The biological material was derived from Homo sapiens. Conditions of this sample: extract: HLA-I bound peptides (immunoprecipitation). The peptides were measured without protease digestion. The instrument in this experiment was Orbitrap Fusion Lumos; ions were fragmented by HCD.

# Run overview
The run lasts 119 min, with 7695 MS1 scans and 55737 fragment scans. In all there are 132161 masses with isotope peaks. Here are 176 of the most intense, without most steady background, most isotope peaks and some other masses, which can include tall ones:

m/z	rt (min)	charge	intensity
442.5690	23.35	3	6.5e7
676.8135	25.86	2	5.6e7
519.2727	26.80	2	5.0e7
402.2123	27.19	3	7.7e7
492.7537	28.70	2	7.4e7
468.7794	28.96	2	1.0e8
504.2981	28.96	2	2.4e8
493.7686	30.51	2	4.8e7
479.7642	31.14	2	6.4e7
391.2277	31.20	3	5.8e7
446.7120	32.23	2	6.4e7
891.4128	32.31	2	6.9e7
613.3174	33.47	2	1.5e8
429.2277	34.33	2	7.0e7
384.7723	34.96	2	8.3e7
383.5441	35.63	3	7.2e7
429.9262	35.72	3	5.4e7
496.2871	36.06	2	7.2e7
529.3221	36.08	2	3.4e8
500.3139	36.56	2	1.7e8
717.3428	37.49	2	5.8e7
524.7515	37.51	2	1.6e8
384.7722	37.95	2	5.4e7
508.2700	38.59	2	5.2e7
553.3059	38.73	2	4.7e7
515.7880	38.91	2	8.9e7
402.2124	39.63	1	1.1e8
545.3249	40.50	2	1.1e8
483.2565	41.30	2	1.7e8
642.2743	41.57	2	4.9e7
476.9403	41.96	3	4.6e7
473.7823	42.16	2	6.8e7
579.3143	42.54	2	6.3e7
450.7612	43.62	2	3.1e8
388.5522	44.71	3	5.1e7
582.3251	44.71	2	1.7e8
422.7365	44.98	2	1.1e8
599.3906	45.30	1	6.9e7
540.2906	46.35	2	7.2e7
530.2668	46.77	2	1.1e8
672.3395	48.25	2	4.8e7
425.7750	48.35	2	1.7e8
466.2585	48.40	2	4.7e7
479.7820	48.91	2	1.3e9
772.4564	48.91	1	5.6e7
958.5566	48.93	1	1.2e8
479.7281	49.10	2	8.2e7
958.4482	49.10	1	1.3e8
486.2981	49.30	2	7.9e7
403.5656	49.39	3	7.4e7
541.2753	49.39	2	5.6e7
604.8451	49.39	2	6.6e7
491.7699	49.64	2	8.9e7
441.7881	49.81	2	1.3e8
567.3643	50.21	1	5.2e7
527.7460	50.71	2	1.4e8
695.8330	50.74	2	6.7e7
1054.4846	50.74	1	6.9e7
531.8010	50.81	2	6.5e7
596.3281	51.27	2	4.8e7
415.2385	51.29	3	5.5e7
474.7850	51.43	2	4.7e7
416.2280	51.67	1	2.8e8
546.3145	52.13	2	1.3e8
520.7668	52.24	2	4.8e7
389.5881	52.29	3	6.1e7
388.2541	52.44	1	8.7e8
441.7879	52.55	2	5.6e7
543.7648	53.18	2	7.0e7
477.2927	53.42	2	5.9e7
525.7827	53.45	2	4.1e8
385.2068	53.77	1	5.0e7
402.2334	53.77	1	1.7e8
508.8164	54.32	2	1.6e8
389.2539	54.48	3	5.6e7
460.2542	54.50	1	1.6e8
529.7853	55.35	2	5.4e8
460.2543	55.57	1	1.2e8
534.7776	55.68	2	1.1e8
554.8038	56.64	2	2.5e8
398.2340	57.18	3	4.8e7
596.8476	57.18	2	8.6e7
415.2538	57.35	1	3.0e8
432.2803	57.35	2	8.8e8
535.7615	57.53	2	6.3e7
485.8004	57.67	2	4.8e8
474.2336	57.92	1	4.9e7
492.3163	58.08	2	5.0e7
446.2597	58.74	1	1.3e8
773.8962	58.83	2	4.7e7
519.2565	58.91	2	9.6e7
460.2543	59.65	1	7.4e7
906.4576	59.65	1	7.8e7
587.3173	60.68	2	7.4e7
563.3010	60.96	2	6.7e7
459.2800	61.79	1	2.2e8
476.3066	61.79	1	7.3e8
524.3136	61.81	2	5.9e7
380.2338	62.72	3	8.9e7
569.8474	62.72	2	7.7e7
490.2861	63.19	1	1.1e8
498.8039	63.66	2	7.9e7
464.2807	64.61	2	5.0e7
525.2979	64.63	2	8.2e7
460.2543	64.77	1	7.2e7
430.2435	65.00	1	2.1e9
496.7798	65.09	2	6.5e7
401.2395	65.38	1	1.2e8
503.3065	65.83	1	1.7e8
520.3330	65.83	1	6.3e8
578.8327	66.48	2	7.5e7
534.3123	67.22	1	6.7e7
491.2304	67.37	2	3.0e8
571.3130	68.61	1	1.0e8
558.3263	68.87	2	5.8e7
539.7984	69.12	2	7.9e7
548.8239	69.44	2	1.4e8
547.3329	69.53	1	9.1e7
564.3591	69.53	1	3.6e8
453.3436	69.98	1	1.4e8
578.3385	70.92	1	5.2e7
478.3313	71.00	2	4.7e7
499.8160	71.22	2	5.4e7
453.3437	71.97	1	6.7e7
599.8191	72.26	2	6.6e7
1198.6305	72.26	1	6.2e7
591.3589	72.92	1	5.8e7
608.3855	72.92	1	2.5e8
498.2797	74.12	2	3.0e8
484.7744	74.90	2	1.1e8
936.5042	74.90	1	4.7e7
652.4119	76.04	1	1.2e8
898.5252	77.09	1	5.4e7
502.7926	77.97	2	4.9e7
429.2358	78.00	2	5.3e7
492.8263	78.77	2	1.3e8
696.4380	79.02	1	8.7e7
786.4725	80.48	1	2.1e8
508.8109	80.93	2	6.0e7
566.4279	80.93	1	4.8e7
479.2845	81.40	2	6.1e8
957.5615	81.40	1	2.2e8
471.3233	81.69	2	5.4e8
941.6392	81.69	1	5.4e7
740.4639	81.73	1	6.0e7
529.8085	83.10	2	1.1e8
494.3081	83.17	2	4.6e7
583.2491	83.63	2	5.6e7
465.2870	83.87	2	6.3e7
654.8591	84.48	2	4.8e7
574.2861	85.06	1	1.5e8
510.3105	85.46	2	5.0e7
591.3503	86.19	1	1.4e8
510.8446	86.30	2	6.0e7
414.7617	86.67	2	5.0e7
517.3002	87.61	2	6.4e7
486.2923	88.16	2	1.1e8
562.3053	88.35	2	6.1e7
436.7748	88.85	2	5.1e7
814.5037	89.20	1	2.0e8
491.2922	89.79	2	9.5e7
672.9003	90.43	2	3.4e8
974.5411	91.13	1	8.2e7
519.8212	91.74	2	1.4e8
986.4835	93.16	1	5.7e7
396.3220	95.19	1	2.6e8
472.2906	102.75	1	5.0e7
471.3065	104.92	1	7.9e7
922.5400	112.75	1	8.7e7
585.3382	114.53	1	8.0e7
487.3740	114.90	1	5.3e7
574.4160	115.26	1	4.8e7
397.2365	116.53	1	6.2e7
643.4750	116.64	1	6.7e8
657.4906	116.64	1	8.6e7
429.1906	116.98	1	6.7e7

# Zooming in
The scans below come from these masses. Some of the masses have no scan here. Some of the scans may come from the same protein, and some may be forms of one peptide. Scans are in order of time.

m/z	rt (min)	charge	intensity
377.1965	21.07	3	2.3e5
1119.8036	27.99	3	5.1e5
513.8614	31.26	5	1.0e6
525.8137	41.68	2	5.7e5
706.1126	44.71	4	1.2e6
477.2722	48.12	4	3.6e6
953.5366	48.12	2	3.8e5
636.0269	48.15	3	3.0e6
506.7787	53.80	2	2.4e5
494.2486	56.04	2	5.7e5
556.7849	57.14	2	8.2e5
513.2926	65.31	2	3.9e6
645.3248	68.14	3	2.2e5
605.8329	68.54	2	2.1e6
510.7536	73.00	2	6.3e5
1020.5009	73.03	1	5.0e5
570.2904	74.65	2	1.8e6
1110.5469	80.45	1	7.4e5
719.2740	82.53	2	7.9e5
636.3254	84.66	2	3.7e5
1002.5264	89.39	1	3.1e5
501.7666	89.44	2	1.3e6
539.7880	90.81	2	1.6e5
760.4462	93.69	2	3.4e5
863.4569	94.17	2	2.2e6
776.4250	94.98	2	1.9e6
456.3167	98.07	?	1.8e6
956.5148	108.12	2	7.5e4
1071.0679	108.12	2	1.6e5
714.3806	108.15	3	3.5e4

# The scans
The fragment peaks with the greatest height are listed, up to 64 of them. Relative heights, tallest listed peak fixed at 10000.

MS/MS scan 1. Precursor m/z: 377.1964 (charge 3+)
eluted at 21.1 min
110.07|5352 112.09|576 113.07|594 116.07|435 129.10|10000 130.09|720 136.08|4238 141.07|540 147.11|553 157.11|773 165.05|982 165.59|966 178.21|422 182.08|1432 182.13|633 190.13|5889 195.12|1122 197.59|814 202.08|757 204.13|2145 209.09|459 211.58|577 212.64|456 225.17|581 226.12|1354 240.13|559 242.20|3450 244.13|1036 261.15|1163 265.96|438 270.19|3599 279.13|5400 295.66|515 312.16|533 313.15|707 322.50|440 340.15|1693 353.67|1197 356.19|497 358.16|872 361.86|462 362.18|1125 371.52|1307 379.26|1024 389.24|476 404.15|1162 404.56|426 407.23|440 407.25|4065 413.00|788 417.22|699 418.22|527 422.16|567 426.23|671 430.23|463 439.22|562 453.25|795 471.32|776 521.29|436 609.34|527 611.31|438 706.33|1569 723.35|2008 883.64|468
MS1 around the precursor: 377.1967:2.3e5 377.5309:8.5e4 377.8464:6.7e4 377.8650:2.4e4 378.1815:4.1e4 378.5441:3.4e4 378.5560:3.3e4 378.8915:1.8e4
What each peak is:
ion	m/z
imm(H)	110.07
imm(R-NH3)	112.09
imm(Y)	136.08
y_1	182.08
b_3-H2O 2+	195.12
int(NS)	202.08
b_3 2+	204.13
a_2	242.20
int(DK)	244.13
b_4 2+	261.15
b_2	270.19
y_2	279.13
b_5-H2O 2+	295.66
b_6-NH3 2+	353.67
b_6 2+	362.18
parent-NH3 3+	371.52
a_3	379.26
b_3-H2O	389.24
y_3	407.23
b_3	407.25
b_7-H2O 2+	417.22
b_7 2+	426.23
b_4	521.29
b_6-NH3	706.33
b_6	723.35
First choice: RIHNSDKPY
Match probability: 99%

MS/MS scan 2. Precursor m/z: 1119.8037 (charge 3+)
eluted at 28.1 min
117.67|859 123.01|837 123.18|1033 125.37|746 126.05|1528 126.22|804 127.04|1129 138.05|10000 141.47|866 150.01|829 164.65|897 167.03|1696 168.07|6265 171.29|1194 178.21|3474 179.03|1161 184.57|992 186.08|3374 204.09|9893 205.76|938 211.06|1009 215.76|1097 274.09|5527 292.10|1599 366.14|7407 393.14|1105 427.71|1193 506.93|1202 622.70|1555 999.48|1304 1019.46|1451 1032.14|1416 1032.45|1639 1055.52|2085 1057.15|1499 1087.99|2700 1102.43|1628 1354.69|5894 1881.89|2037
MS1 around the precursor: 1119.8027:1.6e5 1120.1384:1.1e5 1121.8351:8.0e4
What each peak is: none made
First choice: unassigned

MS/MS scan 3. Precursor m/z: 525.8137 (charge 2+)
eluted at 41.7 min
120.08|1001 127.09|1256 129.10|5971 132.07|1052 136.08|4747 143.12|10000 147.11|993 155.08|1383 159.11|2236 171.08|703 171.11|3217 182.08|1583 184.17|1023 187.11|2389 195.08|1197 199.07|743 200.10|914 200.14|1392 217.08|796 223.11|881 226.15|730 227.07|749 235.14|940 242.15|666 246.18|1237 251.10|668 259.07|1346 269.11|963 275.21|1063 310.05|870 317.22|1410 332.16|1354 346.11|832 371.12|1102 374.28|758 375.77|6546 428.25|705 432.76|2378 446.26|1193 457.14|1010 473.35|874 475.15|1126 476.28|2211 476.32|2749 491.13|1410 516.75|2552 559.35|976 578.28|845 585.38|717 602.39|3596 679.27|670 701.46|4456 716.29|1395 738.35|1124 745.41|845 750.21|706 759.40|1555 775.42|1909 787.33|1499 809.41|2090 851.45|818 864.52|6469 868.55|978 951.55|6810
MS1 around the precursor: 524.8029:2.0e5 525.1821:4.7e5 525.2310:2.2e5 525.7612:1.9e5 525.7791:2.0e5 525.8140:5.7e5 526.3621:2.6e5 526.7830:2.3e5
What each peak is:
ion	m/z
y_1-H2O	129.10
imm(Y)	136.08
y_1	147.11
a_2	159.11
b_2	187.11
y_2	275.21
b_3-H2O	332.16
y_3	374.28
y_7 2+	432.76
y_4	473.35
y_8 2+	476.28
b_5	578.28
y_5	602.39
y_6	701.46
y_7	864.52
y_8	951.55
First choice: VSYVEVVKK
Match probability: 99%

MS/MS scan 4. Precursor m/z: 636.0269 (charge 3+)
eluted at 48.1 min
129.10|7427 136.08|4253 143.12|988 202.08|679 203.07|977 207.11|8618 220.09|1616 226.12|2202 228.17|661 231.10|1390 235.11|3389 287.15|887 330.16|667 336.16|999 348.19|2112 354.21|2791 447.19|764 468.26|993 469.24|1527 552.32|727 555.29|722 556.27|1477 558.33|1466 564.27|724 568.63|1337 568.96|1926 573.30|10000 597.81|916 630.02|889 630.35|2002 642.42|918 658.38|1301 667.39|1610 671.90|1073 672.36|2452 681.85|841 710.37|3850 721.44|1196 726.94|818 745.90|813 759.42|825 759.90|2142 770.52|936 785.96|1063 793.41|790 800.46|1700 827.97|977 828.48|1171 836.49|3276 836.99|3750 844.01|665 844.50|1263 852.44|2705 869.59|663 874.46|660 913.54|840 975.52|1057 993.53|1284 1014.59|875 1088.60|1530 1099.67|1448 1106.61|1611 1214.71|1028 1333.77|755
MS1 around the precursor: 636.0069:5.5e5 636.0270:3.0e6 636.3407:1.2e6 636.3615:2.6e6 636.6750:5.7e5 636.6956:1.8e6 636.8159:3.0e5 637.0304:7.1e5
What each peak is:
ion	m/z
imm(Y)	136.08
y_2-H2O	202.08
y_2-NH3	203.07
a_2	207.11
y_2	220.09
int(PQ)	226.12
int(VK)	228.17
int(TE)	231.10
b_2	235.11
y_5 2+	287.15
int(TEV)	330.16
b_3	336.16
y_3	348.19
int(PQK)	354.21
b_4-H2O	447.19
int(PQKN)	468.26
y_5-H2O	555.29
y_5-NH3	556.27
b_5	564.27
y_5	573.30
parent-H2O 3+	630.02
parent-NH3 3+	630.35
b_12-H2O 2+	658.38
b_12 2+	667.39
y_12 2+	671.90
y_6	672.36
y_13 2+	721.44
y_14 2+	785.96
b_7	793.41
y_7	800.46
y_15-NH3 2+	827.97
y_15-NH3 2+ iso1	828.48
y_15 2+	836.49
y_15 2+ iso1	836.99
b_8-H2O	874.46
y_8	913.54
b_9-H2O	975.52
b_9	993.53
y_9	1014.59
b_10-H2O	1088.60
b_10	1106.61
y_11	1214.71
b_12	1333.77
First choice: AYTEVKTVTIKVPQKNS
Match probability: 99%

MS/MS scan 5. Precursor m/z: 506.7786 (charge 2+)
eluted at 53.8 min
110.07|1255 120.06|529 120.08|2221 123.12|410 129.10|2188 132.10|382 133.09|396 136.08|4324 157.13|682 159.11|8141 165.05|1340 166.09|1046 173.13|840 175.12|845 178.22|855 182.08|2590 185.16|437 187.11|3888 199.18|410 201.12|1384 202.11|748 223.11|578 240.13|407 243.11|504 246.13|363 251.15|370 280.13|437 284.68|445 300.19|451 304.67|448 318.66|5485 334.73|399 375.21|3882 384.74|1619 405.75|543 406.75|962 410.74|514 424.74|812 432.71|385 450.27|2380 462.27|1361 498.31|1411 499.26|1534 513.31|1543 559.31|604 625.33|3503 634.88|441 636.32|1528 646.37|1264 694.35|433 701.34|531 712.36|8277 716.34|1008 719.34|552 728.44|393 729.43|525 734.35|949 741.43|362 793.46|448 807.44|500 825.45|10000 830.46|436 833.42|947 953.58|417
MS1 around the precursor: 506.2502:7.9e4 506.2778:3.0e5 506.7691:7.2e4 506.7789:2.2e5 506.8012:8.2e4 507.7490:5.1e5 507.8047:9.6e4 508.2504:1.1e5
What each peak is: none made
First choice: no peptide assigned

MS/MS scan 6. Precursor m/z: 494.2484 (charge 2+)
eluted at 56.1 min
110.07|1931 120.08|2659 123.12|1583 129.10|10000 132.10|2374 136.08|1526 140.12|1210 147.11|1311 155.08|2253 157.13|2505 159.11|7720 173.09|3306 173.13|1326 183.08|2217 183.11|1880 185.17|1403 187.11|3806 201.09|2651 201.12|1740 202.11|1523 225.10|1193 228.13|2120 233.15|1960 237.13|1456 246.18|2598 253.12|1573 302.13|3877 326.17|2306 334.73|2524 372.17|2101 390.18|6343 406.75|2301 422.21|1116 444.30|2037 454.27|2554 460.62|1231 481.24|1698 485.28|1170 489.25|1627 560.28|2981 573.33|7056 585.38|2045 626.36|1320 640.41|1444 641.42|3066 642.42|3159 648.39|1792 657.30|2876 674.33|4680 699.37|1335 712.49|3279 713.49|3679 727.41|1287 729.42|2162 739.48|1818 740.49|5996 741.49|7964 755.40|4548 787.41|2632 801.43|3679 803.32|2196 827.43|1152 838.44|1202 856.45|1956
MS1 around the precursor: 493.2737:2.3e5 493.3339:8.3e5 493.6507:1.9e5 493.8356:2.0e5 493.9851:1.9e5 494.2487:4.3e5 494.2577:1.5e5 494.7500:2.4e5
What each peak is:
ion	m/z
imm(H)	110.07
imm(F)	120.08
a_2	173.09
b_2-H2O	183.08
b_2	201.09
y_2	253.12
y_3-H2O	372.17
y_3	390.18
int(NAVH)	422.21
b_5-H2O	481.24
y_4	489.25
y_5	560.28
y_6-NH3	657.30
y_6	674.33
y_7	787.41
First choice: EALNAVHSF
Match probability: 99%

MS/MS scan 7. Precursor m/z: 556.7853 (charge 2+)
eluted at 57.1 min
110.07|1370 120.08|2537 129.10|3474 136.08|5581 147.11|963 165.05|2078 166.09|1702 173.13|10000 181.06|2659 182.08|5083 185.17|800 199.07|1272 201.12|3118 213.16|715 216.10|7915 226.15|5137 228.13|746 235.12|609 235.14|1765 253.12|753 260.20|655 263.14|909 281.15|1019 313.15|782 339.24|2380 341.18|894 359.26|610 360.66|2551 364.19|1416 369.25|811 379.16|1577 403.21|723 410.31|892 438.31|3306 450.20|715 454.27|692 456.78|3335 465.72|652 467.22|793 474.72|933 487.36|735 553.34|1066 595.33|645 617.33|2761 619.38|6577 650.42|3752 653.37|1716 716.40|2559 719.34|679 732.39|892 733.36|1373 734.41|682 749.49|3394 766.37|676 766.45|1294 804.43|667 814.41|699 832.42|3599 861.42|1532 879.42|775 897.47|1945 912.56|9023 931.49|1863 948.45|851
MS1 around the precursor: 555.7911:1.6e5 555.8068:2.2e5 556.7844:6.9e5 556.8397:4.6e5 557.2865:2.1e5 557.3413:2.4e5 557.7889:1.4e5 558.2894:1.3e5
What each peak is:
ion	m/z
imm(Y)	136.08
y_1	182.08
b_2-NH3	199.07
b_2	216.10
y_2-H2O	263.14
y_2	281.15
int(PKI)	339.24
int(DPK)	341.18
b_3	379.16
int(PKIV)	438.31
int(DPKI)	454.27
y_5	619.38
y_6-H2O	716.40
b_6	719.34
y_6	734.41
a_7	804.43
b_7-H2O	814.41
b_7	832.42
y_7	897.47
b_8	931.49
First choice: SQYDPKIVY
Match probability: 99%

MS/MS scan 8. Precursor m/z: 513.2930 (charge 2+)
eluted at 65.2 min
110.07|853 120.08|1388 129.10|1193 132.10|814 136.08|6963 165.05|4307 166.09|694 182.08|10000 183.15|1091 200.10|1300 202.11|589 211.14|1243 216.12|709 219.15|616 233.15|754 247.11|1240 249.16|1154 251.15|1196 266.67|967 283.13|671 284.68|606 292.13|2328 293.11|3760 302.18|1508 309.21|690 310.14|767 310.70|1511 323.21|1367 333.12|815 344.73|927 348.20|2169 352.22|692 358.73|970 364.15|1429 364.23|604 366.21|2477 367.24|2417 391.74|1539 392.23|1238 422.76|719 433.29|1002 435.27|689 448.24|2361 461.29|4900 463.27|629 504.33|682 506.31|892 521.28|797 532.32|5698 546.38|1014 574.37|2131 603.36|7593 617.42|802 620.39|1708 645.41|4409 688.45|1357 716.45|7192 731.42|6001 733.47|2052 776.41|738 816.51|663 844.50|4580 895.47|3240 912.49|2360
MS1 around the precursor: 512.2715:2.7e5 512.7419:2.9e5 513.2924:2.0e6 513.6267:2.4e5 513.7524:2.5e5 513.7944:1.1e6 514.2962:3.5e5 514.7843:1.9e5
What each peak is:
ion	m/z
imm(H)	110.07
imm(Y)	136.08
y_1	182.08
a_2	183.15
int(AQ)	200.10
b_2	211.14
int(LH)	251.15
y_2-H2O	292.13
y_2-NH3	293.11
y_2	310.14
b_6 2+	323.21
int(PLH)	348.20
b_7 2+	358.73
y_3-NH3	364.15
int(LHL)	364.23
b_8 2+	422.76
a_4	433.29
int(LHLA)	435.27
y_8-NH3 2+	448.24
b_4	461.29
int(PLHLA)	532.32
a_5	546.38
b_5	574.37
int(PLHLAA)	603.36
a_6	617.42
b_6	645.41
a_7	688.45
b_7	716.45
a_8	816.51
b_8	844.50
y_8-NH3	895.47
y_8	912.49
First choice: IPLHLAAQY
Match probability: 99%

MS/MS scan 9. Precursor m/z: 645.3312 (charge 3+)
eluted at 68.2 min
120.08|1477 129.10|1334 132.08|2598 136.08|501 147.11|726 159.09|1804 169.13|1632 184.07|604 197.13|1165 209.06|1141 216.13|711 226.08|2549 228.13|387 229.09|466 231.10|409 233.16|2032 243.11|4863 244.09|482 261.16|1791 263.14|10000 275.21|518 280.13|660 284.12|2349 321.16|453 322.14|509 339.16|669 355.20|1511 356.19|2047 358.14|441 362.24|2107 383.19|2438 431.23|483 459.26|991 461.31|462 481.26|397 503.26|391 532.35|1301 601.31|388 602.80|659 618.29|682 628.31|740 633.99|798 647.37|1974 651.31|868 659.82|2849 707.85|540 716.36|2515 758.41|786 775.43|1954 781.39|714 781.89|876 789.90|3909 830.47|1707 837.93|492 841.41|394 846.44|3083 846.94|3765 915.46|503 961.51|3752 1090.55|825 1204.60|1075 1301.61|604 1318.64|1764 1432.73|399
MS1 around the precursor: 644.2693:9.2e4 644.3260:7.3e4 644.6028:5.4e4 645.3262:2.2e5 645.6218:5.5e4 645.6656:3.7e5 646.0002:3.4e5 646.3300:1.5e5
What each peak is:
ion	m/z
imm(F)	120.08
y_1-H2O	129.10
y_1	147.11
imm(W)	159.09
int(SK)	216.13
b_2-NH3	226.08
int(IN)	228.13
int(NN)	229.09
int(LF-CO)	233.16
b_2	243.11
int(NE)	244.09
int(LF)	261.16
y_2	275.21
b_3-NH3	339.16
b_3	356.19
int(NNE)	358.14
y_3	362.24
y_4	461.31
y_8 2+	481.26
b_4	503.26
y_5	532.35
y_10 2+	602.80
y_6	647.37
y_11-NH3 2+	651.31
y_11 2+	659.82
y_12-NH3 2+	707.85
y_12 2+	716.36
y_7-NH3	758.41
y_7	775.43
y_13-NH3 2+	781.39
y_13-NH3 2+ iso1	781.89
y_13 2+	789.90
y_14-NH3 2+	837.93
y_14 2+	846.44
y_14 2+ iso1	846.94
y_8	961.51
y_9	1090.55
y_10	1204.60
y_11-NH3	1301.61
y_11	1318.64
First choice: NQLFINNEWQDAVSKK
Match probability: 99%

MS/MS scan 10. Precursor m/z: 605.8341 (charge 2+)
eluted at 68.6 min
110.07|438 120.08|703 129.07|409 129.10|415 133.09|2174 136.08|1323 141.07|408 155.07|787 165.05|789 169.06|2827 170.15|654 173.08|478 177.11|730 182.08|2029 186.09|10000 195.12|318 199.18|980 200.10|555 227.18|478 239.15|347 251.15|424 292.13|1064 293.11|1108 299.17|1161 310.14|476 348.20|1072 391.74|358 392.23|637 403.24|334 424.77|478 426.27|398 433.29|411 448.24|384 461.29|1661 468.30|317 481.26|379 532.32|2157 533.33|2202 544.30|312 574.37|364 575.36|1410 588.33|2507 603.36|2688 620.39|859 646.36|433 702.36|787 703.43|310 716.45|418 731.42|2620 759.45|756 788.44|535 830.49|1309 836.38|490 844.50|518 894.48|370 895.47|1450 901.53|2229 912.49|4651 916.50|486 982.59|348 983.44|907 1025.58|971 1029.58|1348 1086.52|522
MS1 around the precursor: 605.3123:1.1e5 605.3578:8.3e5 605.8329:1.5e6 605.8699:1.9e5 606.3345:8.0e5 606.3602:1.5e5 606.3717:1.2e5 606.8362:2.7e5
Compared with scan 8, this peptide measures about 185.08 Da heavier. Recurring here: that scan's y_1, y_2 and y_8. Shifted by that mass: that scan's b_4 to 646.36 (b_6 here), b_5 to 759.45 (b_7 here), b_6 to 830.49 (b_8 here), b_7 to 901.53 (b_9 here), b_8 to 1029.58 (b_10 here).
What each peak is:
ion	m/z
imm(H)	110.07
imm(Y)	136.08
b_2-NH3	169.06
y_1	182.08
b_2	186.09
int(AQ)	200.10
int(LH)	251.15
y_2-H2O	292.13
y_2-NH3	293.11
b_3	299.17
y_2	310.14
int(PLH)	348.20
y_8-NH3 2+	448.24
int(IPLH)	461.29
int(PLHLA)	532.32
int(PLHLAA)	603.36
b_6	646.36
y_6	702.36
b_7	759.45
b_8	830.49
y_8-NH3	895.47
b_9	901.53
y_8	912.49
y_9	1025.58
b_10	1029.58
First choice: GQIPLHLAAQY
Match probability: 99%

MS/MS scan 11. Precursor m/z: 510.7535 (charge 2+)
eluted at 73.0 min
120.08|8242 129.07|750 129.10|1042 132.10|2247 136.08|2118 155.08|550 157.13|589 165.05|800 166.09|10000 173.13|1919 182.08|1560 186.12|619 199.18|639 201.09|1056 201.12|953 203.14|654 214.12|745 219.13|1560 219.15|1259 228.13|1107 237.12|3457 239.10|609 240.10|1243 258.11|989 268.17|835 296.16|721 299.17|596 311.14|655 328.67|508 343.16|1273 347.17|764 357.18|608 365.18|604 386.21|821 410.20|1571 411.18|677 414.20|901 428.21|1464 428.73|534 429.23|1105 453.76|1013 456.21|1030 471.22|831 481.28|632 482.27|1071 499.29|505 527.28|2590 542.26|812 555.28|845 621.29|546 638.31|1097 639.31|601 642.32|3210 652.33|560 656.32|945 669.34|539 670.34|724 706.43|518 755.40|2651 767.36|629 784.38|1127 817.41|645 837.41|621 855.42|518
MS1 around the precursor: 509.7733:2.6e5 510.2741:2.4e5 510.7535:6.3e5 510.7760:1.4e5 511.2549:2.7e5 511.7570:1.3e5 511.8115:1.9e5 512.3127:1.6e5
What each peak is:
ion	m/z
imm(F)	120.08
y_1	166.09
int(NV-CO)	186.12
b_2	201.09
int(NV)	214.12
int(IN)	228.13
y_2	237.12
int(EQ-H2O)	240.10
int(EQ)	258.11
b_3-H2O	296.16
int(AIN)	299.17
int(NVE)	343.16
y_3-H2O	347.17
int(VEQ)	357.18
y_3	365.18
b_4-H2O	410.20
b_4-NH3	411.18
b_4	428.21
int(NVEQ)	471.22
a_5	499.29
b_5	527.28
b_6-H2O	638.31
b_6	656.32
b_7-NH3	767.36
b_7	784.38
b_8-H2O	837.41
b_8	855.42
First choice: EAINVEQAF
Match probability: 99%

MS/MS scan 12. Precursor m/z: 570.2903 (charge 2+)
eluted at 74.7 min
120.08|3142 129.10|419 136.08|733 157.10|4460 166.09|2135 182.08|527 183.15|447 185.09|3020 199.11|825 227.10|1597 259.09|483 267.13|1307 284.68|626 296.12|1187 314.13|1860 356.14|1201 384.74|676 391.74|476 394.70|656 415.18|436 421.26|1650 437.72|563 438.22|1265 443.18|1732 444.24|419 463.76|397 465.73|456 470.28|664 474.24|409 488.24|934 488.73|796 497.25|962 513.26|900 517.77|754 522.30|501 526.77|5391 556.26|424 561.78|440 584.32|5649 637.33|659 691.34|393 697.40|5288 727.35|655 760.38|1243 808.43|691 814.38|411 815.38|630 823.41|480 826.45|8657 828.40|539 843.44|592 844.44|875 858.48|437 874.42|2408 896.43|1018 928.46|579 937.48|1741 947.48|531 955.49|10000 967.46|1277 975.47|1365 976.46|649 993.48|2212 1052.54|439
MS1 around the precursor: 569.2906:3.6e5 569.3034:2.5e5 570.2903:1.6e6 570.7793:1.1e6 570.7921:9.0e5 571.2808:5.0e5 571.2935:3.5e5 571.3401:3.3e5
What each peak is:
ion	m/z
imm(F)	120.08
imm(Y)	136.08
a_2	157.10
y_1	166.09
b_2	185.09
int(PE-CO)	199.11
int(PE)	227.10
int(EE)	259.09
b_3-H2O	296.12
b_3	314.13
int(PEE)	356.14
a_4	415.18
y_3	421.26
b_7 2+	438.22
b_4	443.18
y_8-H2O 2+	517.77
y_8 2+	526.77
b_5	556.26
parent-NH3 2+	561.78
y_4	584.32
y_5	697.40
y_6-H2O	808.43
y_6	826.45
y_7-H2O	937.48
y_7	955.49
y_8	1052.54
First choice: SPEELYRVF
Match probability: 99%

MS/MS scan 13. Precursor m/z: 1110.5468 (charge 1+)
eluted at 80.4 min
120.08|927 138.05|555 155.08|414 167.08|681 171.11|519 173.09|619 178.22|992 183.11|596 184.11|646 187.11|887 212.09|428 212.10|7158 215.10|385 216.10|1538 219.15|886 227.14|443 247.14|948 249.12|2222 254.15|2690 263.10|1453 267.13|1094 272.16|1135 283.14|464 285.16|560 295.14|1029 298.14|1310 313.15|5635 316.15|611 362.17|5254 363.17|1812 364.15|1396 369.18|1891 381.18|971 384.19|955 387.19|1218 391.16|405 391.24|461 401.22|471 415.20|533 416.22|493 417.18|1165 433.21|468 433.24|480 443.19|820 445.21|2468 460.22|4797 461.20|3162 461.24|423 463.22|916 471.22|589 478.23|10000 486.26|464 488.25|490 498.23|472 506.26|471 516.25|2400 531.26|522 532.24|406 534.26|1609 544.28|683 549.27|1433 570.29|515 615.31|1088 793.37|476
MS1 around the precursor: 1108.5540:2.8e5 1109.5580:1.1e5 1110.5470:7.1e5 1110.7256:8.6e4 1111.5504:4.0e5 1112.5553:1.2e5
What each peak is:
ion	m/z
imm(F)	120.08
a_2	219.15
b_2	247.14
y_2-H2O	249.12
int(VTA-H2O)	254.15
y_2	267.13
int(VTA)	272.16
int(APN)	283.14
int(PNT-H2O)	295.14
int(DVT-H2O)	298.14
int(PNT)	313.15
int(DVT)	316.15
b_3	362.17
y_3-H2O	363.17
y_3	381.18
int(TAPN)	384.19
int(DVTA)	387.19
a_4	433.24
y_4-H2O	460.22
b_4	461.24
int(FDVT)	463.22
y_4	478.23
y_5-H2O	531.26
y_5-NH3	532.24
b_5-H2O	544.28
y_5	549.27
b_6-H2O	615.31
First choice: VFDVTAPNTF
Match probability: 99%

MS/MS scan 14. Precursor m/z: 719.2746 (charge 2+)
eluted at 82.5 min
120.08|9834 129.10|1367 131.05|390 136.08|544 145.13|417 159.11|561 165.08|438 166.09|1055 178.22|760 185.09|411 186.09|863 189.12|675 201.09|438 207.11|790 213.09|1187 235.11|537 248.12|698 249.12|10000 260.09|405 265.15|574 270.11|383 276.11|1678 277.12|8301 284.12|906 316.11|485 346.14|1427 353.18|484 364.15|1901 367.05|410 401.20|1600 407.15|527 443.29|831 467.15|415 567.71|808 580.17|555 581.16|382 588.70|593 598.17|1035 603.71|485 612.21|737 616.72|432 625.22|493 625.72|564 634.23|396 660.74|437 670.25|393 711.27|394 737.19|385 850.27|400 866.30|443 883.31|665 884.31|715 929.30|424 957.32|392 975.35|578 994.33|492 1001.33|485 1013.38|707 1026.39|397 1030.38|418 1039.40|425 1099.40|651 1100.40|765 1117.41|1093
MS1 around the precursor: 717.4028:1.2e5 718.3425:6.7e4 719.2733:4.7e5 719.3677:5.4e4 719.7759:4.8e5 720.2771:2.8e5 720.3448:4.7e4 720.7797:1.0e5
What each peak is: none made
First choice: no confident match

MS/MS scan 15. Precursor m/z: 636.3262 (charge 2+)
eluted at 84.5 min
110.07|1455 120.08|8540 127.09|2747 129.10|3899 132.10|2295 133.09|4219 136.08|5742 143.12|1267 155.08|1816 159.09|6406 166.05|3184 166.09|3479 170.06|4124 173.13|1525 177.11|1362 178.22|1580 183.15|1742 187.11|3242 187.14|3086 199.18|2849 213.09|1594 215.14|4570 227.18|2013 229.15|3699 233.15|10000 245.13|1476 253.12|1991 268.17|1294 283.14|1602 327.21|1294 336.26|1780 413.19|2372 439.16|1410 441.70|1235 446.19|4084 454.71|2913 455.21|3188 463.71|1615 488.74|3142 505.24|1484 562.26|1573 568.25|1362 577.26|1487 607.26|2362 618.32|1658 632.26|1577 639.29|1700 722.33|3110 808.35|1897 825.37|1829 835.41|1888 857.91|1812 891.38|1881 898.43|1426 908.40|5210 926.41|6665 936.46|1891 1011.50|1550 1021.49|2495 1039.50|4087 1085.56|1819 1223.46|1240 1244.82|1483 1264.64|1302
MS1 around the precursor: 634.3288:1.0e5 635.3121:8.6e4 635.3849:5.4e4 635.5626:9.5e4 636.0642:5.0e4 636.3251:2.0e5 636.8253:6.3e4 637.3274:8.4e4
What each peak is:
ion	m/z
imm(H)	110.07
imm(F)	120.08
y_1	132.10
imm(W)	159.09
y_2-H2O	215.14
y_2	233.15
b_8-H2O 2+	454.71
b_8-H2O 2+ iso1	455.21
b_8 2+	463.71
int(PEGHF)	568.25
b_5	607.26
int(PEGHFA)	639.29
b_7	825.37
b_8-H2O	908.40
b_8	926.41
a_9	1011.50
b_9-H2O	1021.49
b_9	1039.50
y_10	1085.56
First choice: WPEGHFATITL
Match probability: 98%

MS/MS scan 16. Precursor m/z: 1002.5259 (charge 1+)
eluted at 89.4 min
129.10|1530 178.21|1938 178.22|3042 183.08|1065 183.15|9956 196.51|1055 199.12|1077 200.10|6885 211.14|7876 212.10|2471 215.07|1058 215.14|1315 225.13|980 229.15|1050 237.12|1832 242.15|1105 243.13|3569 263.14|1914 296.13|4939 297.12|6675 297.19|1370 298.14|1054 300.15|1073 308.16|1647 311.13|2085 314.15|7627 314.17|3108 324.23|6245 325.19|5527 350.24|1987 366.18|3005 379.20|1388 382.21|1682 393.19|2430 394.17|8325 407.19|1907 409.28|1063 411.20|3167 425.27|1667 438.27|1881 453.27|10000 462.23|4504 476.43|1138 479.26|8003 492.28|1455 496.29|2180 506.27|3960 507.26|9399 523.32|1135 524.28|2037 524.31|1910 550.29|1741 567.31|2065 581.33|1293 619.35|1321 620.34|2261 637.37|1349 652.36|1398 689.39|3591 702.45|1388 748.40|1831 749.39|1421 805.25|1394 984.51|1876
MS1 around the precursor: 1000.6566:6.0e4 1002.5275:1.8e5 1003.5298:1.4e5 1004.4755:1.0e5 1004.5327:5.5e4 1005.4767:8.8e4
What each peak is:
ion	m/z
b_2	200.10
y_2	237.12
b_3	314.15
int(LEA)	314.17
int(PIL)	324.23
int(NPI)	325.19
b_4-H2O	393.19
b_4-NH3	394.17
b_4	411.20
int(NPIL)	438.27
int(PILE)	453.27
a_5	496.29
b_5-H2O	506.27
b_5-NH3	507.26
b_5	524.28
b_6-H2O	619.35
b_6-NH3	620.34
b_6	637.37
y_6	689.39
b_7-H2O	748.40
b_7-NH3	749.39
parent-H2O	984.51
First choice: QANPILEAF
Match probability: 95%

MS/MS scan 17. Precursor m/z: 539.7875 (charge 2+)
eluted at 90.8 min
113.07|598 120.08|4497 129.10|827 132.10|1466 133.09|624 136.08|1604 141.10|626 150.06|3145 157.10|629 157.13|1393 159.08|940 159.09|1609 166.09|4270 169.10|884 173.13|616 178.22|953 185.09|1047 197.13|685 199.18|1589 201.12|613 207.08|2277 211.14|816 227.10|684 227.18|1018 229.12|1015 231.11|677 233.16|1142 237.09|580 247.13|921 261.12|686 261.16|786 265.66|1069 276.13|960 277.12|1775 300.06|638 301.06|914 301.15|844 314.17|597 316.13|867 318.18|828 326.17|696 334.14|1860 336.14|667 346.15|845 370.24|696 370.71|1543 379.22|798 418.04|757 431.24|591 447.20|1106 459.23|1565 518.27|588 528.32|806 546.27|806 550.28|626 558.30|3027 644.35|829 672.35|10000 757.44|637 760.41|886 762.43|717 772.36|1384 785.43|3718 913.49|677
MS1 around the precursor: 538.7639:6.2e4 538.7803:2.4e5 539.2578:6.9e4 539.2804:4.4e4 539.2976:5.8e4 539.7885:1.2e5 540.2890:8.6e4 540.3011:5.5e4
What each peak is:
ion	m/z
imm(F)	120.08
y_1	166.09
y_2-H2O	276.13
y_2-NH3	277.12
b_3	346.15
a_4	431.24
b_4	459.23
b_5	558.30
a_6	644.35
b_6	672.35
a_7	757.44
b_7	785.43
b_8	913.49
First choice: [-17.0265]-QPHLVNIQF
Match probability: 99%

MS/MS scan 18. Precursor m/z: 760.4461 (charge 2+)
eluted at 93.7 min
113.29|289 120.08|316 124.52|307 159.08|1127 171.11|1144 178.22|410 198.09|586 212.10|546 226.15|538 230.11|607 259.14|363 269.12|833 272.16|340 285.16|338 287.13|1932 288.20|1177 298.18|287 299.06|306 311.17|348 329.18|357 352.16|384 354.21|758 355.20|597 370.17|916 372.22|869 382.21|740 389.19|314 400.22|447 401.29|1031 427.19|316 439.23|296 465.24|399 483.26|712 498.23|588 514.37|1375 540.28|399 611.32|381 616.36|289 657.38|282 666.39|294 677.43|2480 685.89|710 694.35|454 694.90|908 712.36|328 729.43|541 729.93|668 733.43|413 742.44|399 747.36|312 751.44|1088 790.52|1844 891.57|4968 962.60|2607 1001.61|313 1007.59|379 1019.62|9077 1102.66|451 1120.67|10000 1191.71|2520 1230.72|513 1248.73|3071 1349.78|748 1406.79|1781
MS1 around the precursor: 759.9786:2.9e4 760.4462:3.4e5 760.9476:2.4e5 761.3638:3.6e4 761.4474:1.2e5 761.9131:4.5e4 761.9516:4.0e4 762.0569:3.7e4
What each peak is:
ion	m/z
int(GT)	159.08
b_2	171.11
int(TGA-H2O)	212.10
int(TGA)	230.11
b_3	272.16
int(GTGA)	287.13
y_2	288.20
b_4-H2O	311.17
b_4	329.18
a_5	372.22
b_5-H2O	382.21
b_5	400.22
y_3	401.29
b_6-H2O	483.26
y_4	514.37
b_7-H2O	540.28
b_8-H2O	611.32
y_12-NH3 2+	616.36
y_13-H2O 2+	666.39
y_5	677.43
b_14-H2O 2+	685.89
b_14 2+	694.90
b_9-H2O	712.36
parent-H2O 2+	751.44
y_6	790.52
y_7	891.57
y_8	962.60
y_9-H2O	1001.61
y_9	1019.62
y_10-H2O	1102.66
y_10	1120.67
y_11	1191.71
y_12-H2O	1230.72
y_12	1248.73
y_13	1349.78
y_14	1406.79
First choice: IGTGATGATLYLLRL
Match probability: 99%

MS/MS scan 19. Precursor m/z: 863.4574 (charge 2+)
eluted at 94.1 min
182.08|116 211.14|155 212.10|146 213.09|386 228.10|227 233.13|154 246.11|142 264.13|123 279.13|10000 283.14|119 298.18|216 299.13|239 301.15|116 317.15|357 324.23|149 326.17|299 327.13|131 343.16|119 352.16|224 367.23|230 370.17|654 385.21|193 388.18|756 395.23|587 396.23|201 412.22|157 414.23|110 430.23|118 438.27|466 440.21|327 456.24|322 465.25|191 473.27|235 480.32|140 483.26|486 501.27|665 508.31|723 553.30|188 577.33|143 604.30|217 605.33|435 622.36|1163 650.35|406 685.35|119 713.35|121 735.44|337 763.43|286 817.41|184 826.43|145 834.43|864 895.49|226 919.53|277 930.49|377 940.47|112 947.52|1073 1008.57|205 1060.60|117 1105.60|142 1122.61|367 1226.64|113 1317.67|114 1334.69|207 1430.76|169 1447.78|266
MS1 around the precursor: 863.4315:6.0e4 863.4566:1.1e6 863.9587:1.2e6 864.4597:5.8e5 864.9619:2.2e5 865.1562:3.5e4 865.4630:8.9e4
What each peak is:
ion	m/z
y_1	182.08
int(LP)	211.14
int(NP)	212.10
int(PD)	213.09
b_3-H2O	228.10
b_3	246.11
y_2	279.13
int(LPS)	298.18
b_4-H2O	299.13
int(SAAA)	301.15
b_4	317.15
int(PIL)	324.23
int(PDI)	326.17
int(NPD)	327.13
b_5-H2O	370.17
b_5	388.18
int(LPSP)	395.23
int(PILN)	438.27
int(LNPD)	440.21
a_6	473.27
b_6-H2O	483.26
b_6	501.27
int(PSPIL)	508.31
y_5	604.30
int(PSPILN)	622.36
int(PILNPD)	650.35
b_8	685.35
b_10	895.49
b_11	1008.57
b_12	1122.61
b_14-NH3	1317.67
b_14	1334.69
b_15-NH3	1430.76
b_15	1447.78
First choice: SSAAALPSPILNPDIPY
Match probability: 99%

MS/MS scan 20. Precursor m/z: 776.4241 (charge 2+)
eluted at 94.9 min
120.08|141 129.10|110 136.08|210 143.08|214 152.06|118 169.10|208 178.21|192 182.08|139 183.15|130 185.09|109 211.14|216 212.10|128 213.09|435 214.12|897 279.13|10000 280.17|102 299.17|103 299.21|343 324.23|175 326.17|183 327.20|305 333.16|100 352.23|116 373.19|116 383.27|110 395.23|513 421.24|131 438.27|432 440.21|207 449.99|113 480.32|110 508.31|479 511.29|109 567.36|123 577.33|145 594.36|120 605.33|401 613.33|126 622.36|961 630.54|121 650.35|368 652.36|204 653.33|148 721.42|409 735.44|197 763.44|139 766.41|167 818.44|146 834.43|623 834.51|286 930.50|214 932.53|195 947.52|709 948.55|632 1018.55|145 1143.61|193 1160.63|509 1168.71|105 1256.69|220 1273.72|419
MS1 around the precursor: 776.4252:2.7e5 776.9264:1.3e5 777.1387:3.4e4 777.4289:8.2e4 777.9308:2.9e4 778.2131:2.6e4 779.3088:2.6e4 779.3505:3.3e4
Compared with scan 19, this peptide measures about 174.07 Da lighter. Recurring here: that scan's y_1 and y_2. Moved by the same mass: scan 19's b_4 to 143.08 (b_2 here), b_5 to 214.12 (b_3 here), b_6 to 327.20 (b_4 here), b_8 to 511.29 (b_6 here), b_10 to 721.42 (b_8 here).
What each peak is:
ion	m/z
imm(Y)	136.08
b_2	143.08
y_1	182.08
int(LP-CO)	183.15
int(PS)	185.09
int(LP)	211.14
int(NP)	212.10
int(PD)	213.09
b_3	214.12
y_2	279.13
a_4	299.21
int(PIL)	324.23
int(PDI)	326.17
b_4	327.20
int(LPSP)	395.23
int(PILN)	438.27
int(LNPD)	440.21
int(PSPIL)	508.31
b_6	511.29
int(PSPILN)	622.36
int(PILNPD)	650.35
b_8	721.42
b_9	834.51
b_10	948.55
b_12-NH3	1143.61
b_12	1160.63
b_13-NH3	1256.69
b_13	1273.72
First choice: AAALPSPILNPDIPY
Match probability: 99%

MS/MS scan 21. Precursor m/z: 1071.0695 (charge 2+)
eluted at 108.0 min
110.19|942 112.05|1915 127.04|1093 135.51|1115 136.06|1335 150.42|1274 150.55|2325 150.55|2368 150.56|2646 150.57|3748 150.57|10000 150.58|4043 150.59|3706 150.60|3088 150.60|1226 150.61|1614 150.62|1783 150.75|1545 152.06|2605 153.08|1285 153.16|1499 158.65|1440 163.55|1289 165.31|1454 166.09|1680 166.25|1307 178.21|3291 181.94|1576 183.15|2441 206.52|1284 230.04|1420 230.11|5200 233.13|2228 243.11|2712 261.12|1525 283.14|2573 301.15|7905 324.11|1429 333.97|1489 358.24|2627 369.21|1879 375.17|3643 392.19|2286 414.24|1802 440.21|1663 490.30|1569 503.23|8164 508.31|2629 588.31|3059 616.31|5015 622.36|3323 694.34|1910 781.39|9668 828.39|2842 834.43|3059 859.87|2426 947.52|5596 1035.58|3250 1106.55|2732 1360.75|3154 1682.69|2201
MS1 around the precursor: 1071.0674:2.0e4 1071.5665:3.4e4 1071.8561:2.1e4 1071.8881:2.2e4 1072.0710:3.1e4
What each peak is:
ion	m/z
y_1	166.09
b_3	230.11
b_4-H2O	283.14
b_4	301.15
int(ALPS)	369.21
int(PYN)	375.17
b_5	414.24
int(LNPD)	440.21
int(PYNQ)	503.23
int(PSPIL)	508.31
int(PYNQL)	616.31
int(PSPILN)	622.36
y_6	781.39
b_11	1035.58
y_9	1106.55
b_14	1360.75
First choice: SAAALPSPILNPDIPYNQLF
Match probability: 90%

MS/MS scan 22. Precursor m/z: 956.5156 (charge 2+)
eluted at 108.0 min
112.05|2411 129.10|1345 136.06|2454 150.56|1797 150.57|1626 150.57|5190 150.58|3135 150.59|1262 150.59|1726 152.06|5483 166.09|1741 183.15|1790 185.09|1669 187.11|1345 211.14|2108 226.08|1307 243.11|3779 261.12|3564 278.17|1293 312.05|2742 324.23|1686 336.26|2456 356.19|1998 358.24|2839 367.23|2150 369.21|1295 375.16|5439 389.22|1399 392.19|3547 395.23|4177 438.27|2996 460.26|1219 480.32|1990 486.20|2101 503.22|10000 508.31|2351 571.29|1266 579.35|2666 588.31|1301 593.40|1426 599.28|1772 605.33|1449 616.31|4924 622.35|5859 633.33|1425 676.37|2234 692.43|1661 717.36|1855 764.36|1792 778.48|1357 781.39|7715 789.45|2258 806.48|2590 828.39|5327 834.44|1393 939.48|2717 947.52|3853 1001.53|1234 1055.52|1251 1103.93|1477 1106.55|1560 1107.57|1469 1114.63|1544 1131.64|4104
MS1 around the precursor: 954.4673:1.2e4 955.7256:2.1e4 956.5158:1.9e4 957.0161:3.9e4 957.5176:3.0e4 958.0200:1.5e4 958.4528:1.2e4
Relative to scan 21, this peptide measures about 229.11 Da lighter. Shared peaks include that scan's y_1, y_6 and y_9. Shifted by that mass: scan 21's b_11 to 806.48 (b_8 here), b_14 to 1131.64 (b_11 here).
What each peak is:
ion	m/z
y_1	166.09
int(PIL)	324.23
int(NQL)	356.19
b_4	369.21
int(PYN)	375.16
y_3-H2O	389.22
int(LPSP)	395.23
int(PILN)	438.27
int(PYNQ)	503.22
int(PSPIL)	508.31
b_6	579.35
int(PYNQL)	616.31
int(PSPILN)	622.35
b_7	692.43
y_6-NH3	764.36
a_8	778.48
y_6	781.39
b_8-NH3	789.45
b_8	806.48
parent-H2O 2+	947.52
b_10-NH3	1001.53
y_9	1106.55
b_11-NH3	1114.63
b_11	1131.64
First choice: ALPSPILNPDIPYNQLF
Match probability: 90%

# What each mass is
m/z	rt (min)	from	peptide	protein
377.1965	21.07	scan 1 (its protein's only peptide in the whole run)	RIHNSDKPY	ZNF507 (rests on one peptide)
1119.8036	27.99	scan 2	unlabelled	-
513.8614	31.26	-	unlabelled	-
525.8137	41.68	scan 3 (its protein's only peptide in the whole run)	VSYVEVVKK	SORBS2 (rests on one peptide)
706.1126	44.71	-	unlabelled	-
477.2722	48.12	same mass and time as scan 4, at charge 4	AYTEVKTVTIKVPQKNS	ALDH1B1
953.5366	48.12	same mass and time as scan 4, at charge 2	AYTEVKTVTIKVPQKNS	ALDH1B1
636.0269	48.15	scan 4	AYTEVKTVTIKVPQKNS	ALDH1B1
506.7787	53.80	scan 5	unlabelled	-
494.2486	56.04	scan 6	EALNAVHSF	NOVA2
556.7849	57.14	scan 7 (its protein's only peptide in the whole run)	SQYDPKIVY	CHSY1 (rests on one peptide)
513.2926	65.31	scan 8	IPLHLAAQY	CASKIN2
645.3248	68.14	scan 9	NQLFINNEWQDAVSKK	ALDH1B1
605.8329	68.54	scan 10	GQIPLHLAAQY	CASKIN2
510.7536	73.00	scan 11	EAINVEQAF	RAB7A
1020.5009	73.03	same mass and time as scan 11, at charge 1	EAINVEQAF	RAB7A
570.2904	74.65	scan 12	SPEELYRVF	AHSA1
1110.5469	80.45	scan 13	VFDVTAPNTF	RAB7A
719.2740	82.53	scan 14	unlabelled	-
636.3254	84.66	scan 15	WPEGHFATITL	AHSA1
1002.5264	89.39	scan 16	QANPILEAF	MYH9 (or a close relative)
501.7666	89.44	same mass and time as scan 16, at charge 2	QANPILEAF	MYH9 (or a close relative)
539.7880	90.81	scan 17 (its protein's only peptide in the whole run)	[-17.0265]-QPHLVNIQF	ANAPC10 (rests on one peptide)
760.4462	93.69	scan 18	IGTGATGATLYLLRL	NDUFA4
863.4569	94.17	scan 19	SSAAALPSPILNPDIPY	ALDH1B1
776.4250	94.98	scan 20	AAALPSPILNPDIPY	ALDH1B1
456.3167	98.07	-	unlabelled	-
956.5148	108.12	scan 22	ALPSPILNPDIPYNQLF	ALDH1B1
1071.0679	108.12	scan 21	SAAALPSPILNPDIPYNQLF	ALDH1B1
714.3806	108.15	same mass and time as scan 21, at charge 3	SAAALPSPILNPDIPYNQLF	ALDH1B1

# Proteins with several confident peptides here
- Scans 4, 9, 19, 20, 21 and 22: 6 peptides of Aldehyde dehydrogenase X, mitochondrial (ALDH1B1, P30837). These scans cover residues 20-52 and 501-517 of its 517 residues.
- Scans 8 and 10: 2 peptides of Caskin-2 (CASKIN2, Q8WXE0). These scans cover residues 115-125 of its 1202 residues.
- Scans 11 and 13: 2 peptides of Ras-related protein Rab-7a (RAB7A, P51149). These scans cover residues 87-96 and 158-166 of its 207 residues.
- Scans 12 and 15: 2 peptides of Activator of 90 kDa heat shock protein ATPase homolog 1 (AHSA1, O95433). These scans cover residues 218-226 and 279-289 of its 338 residues.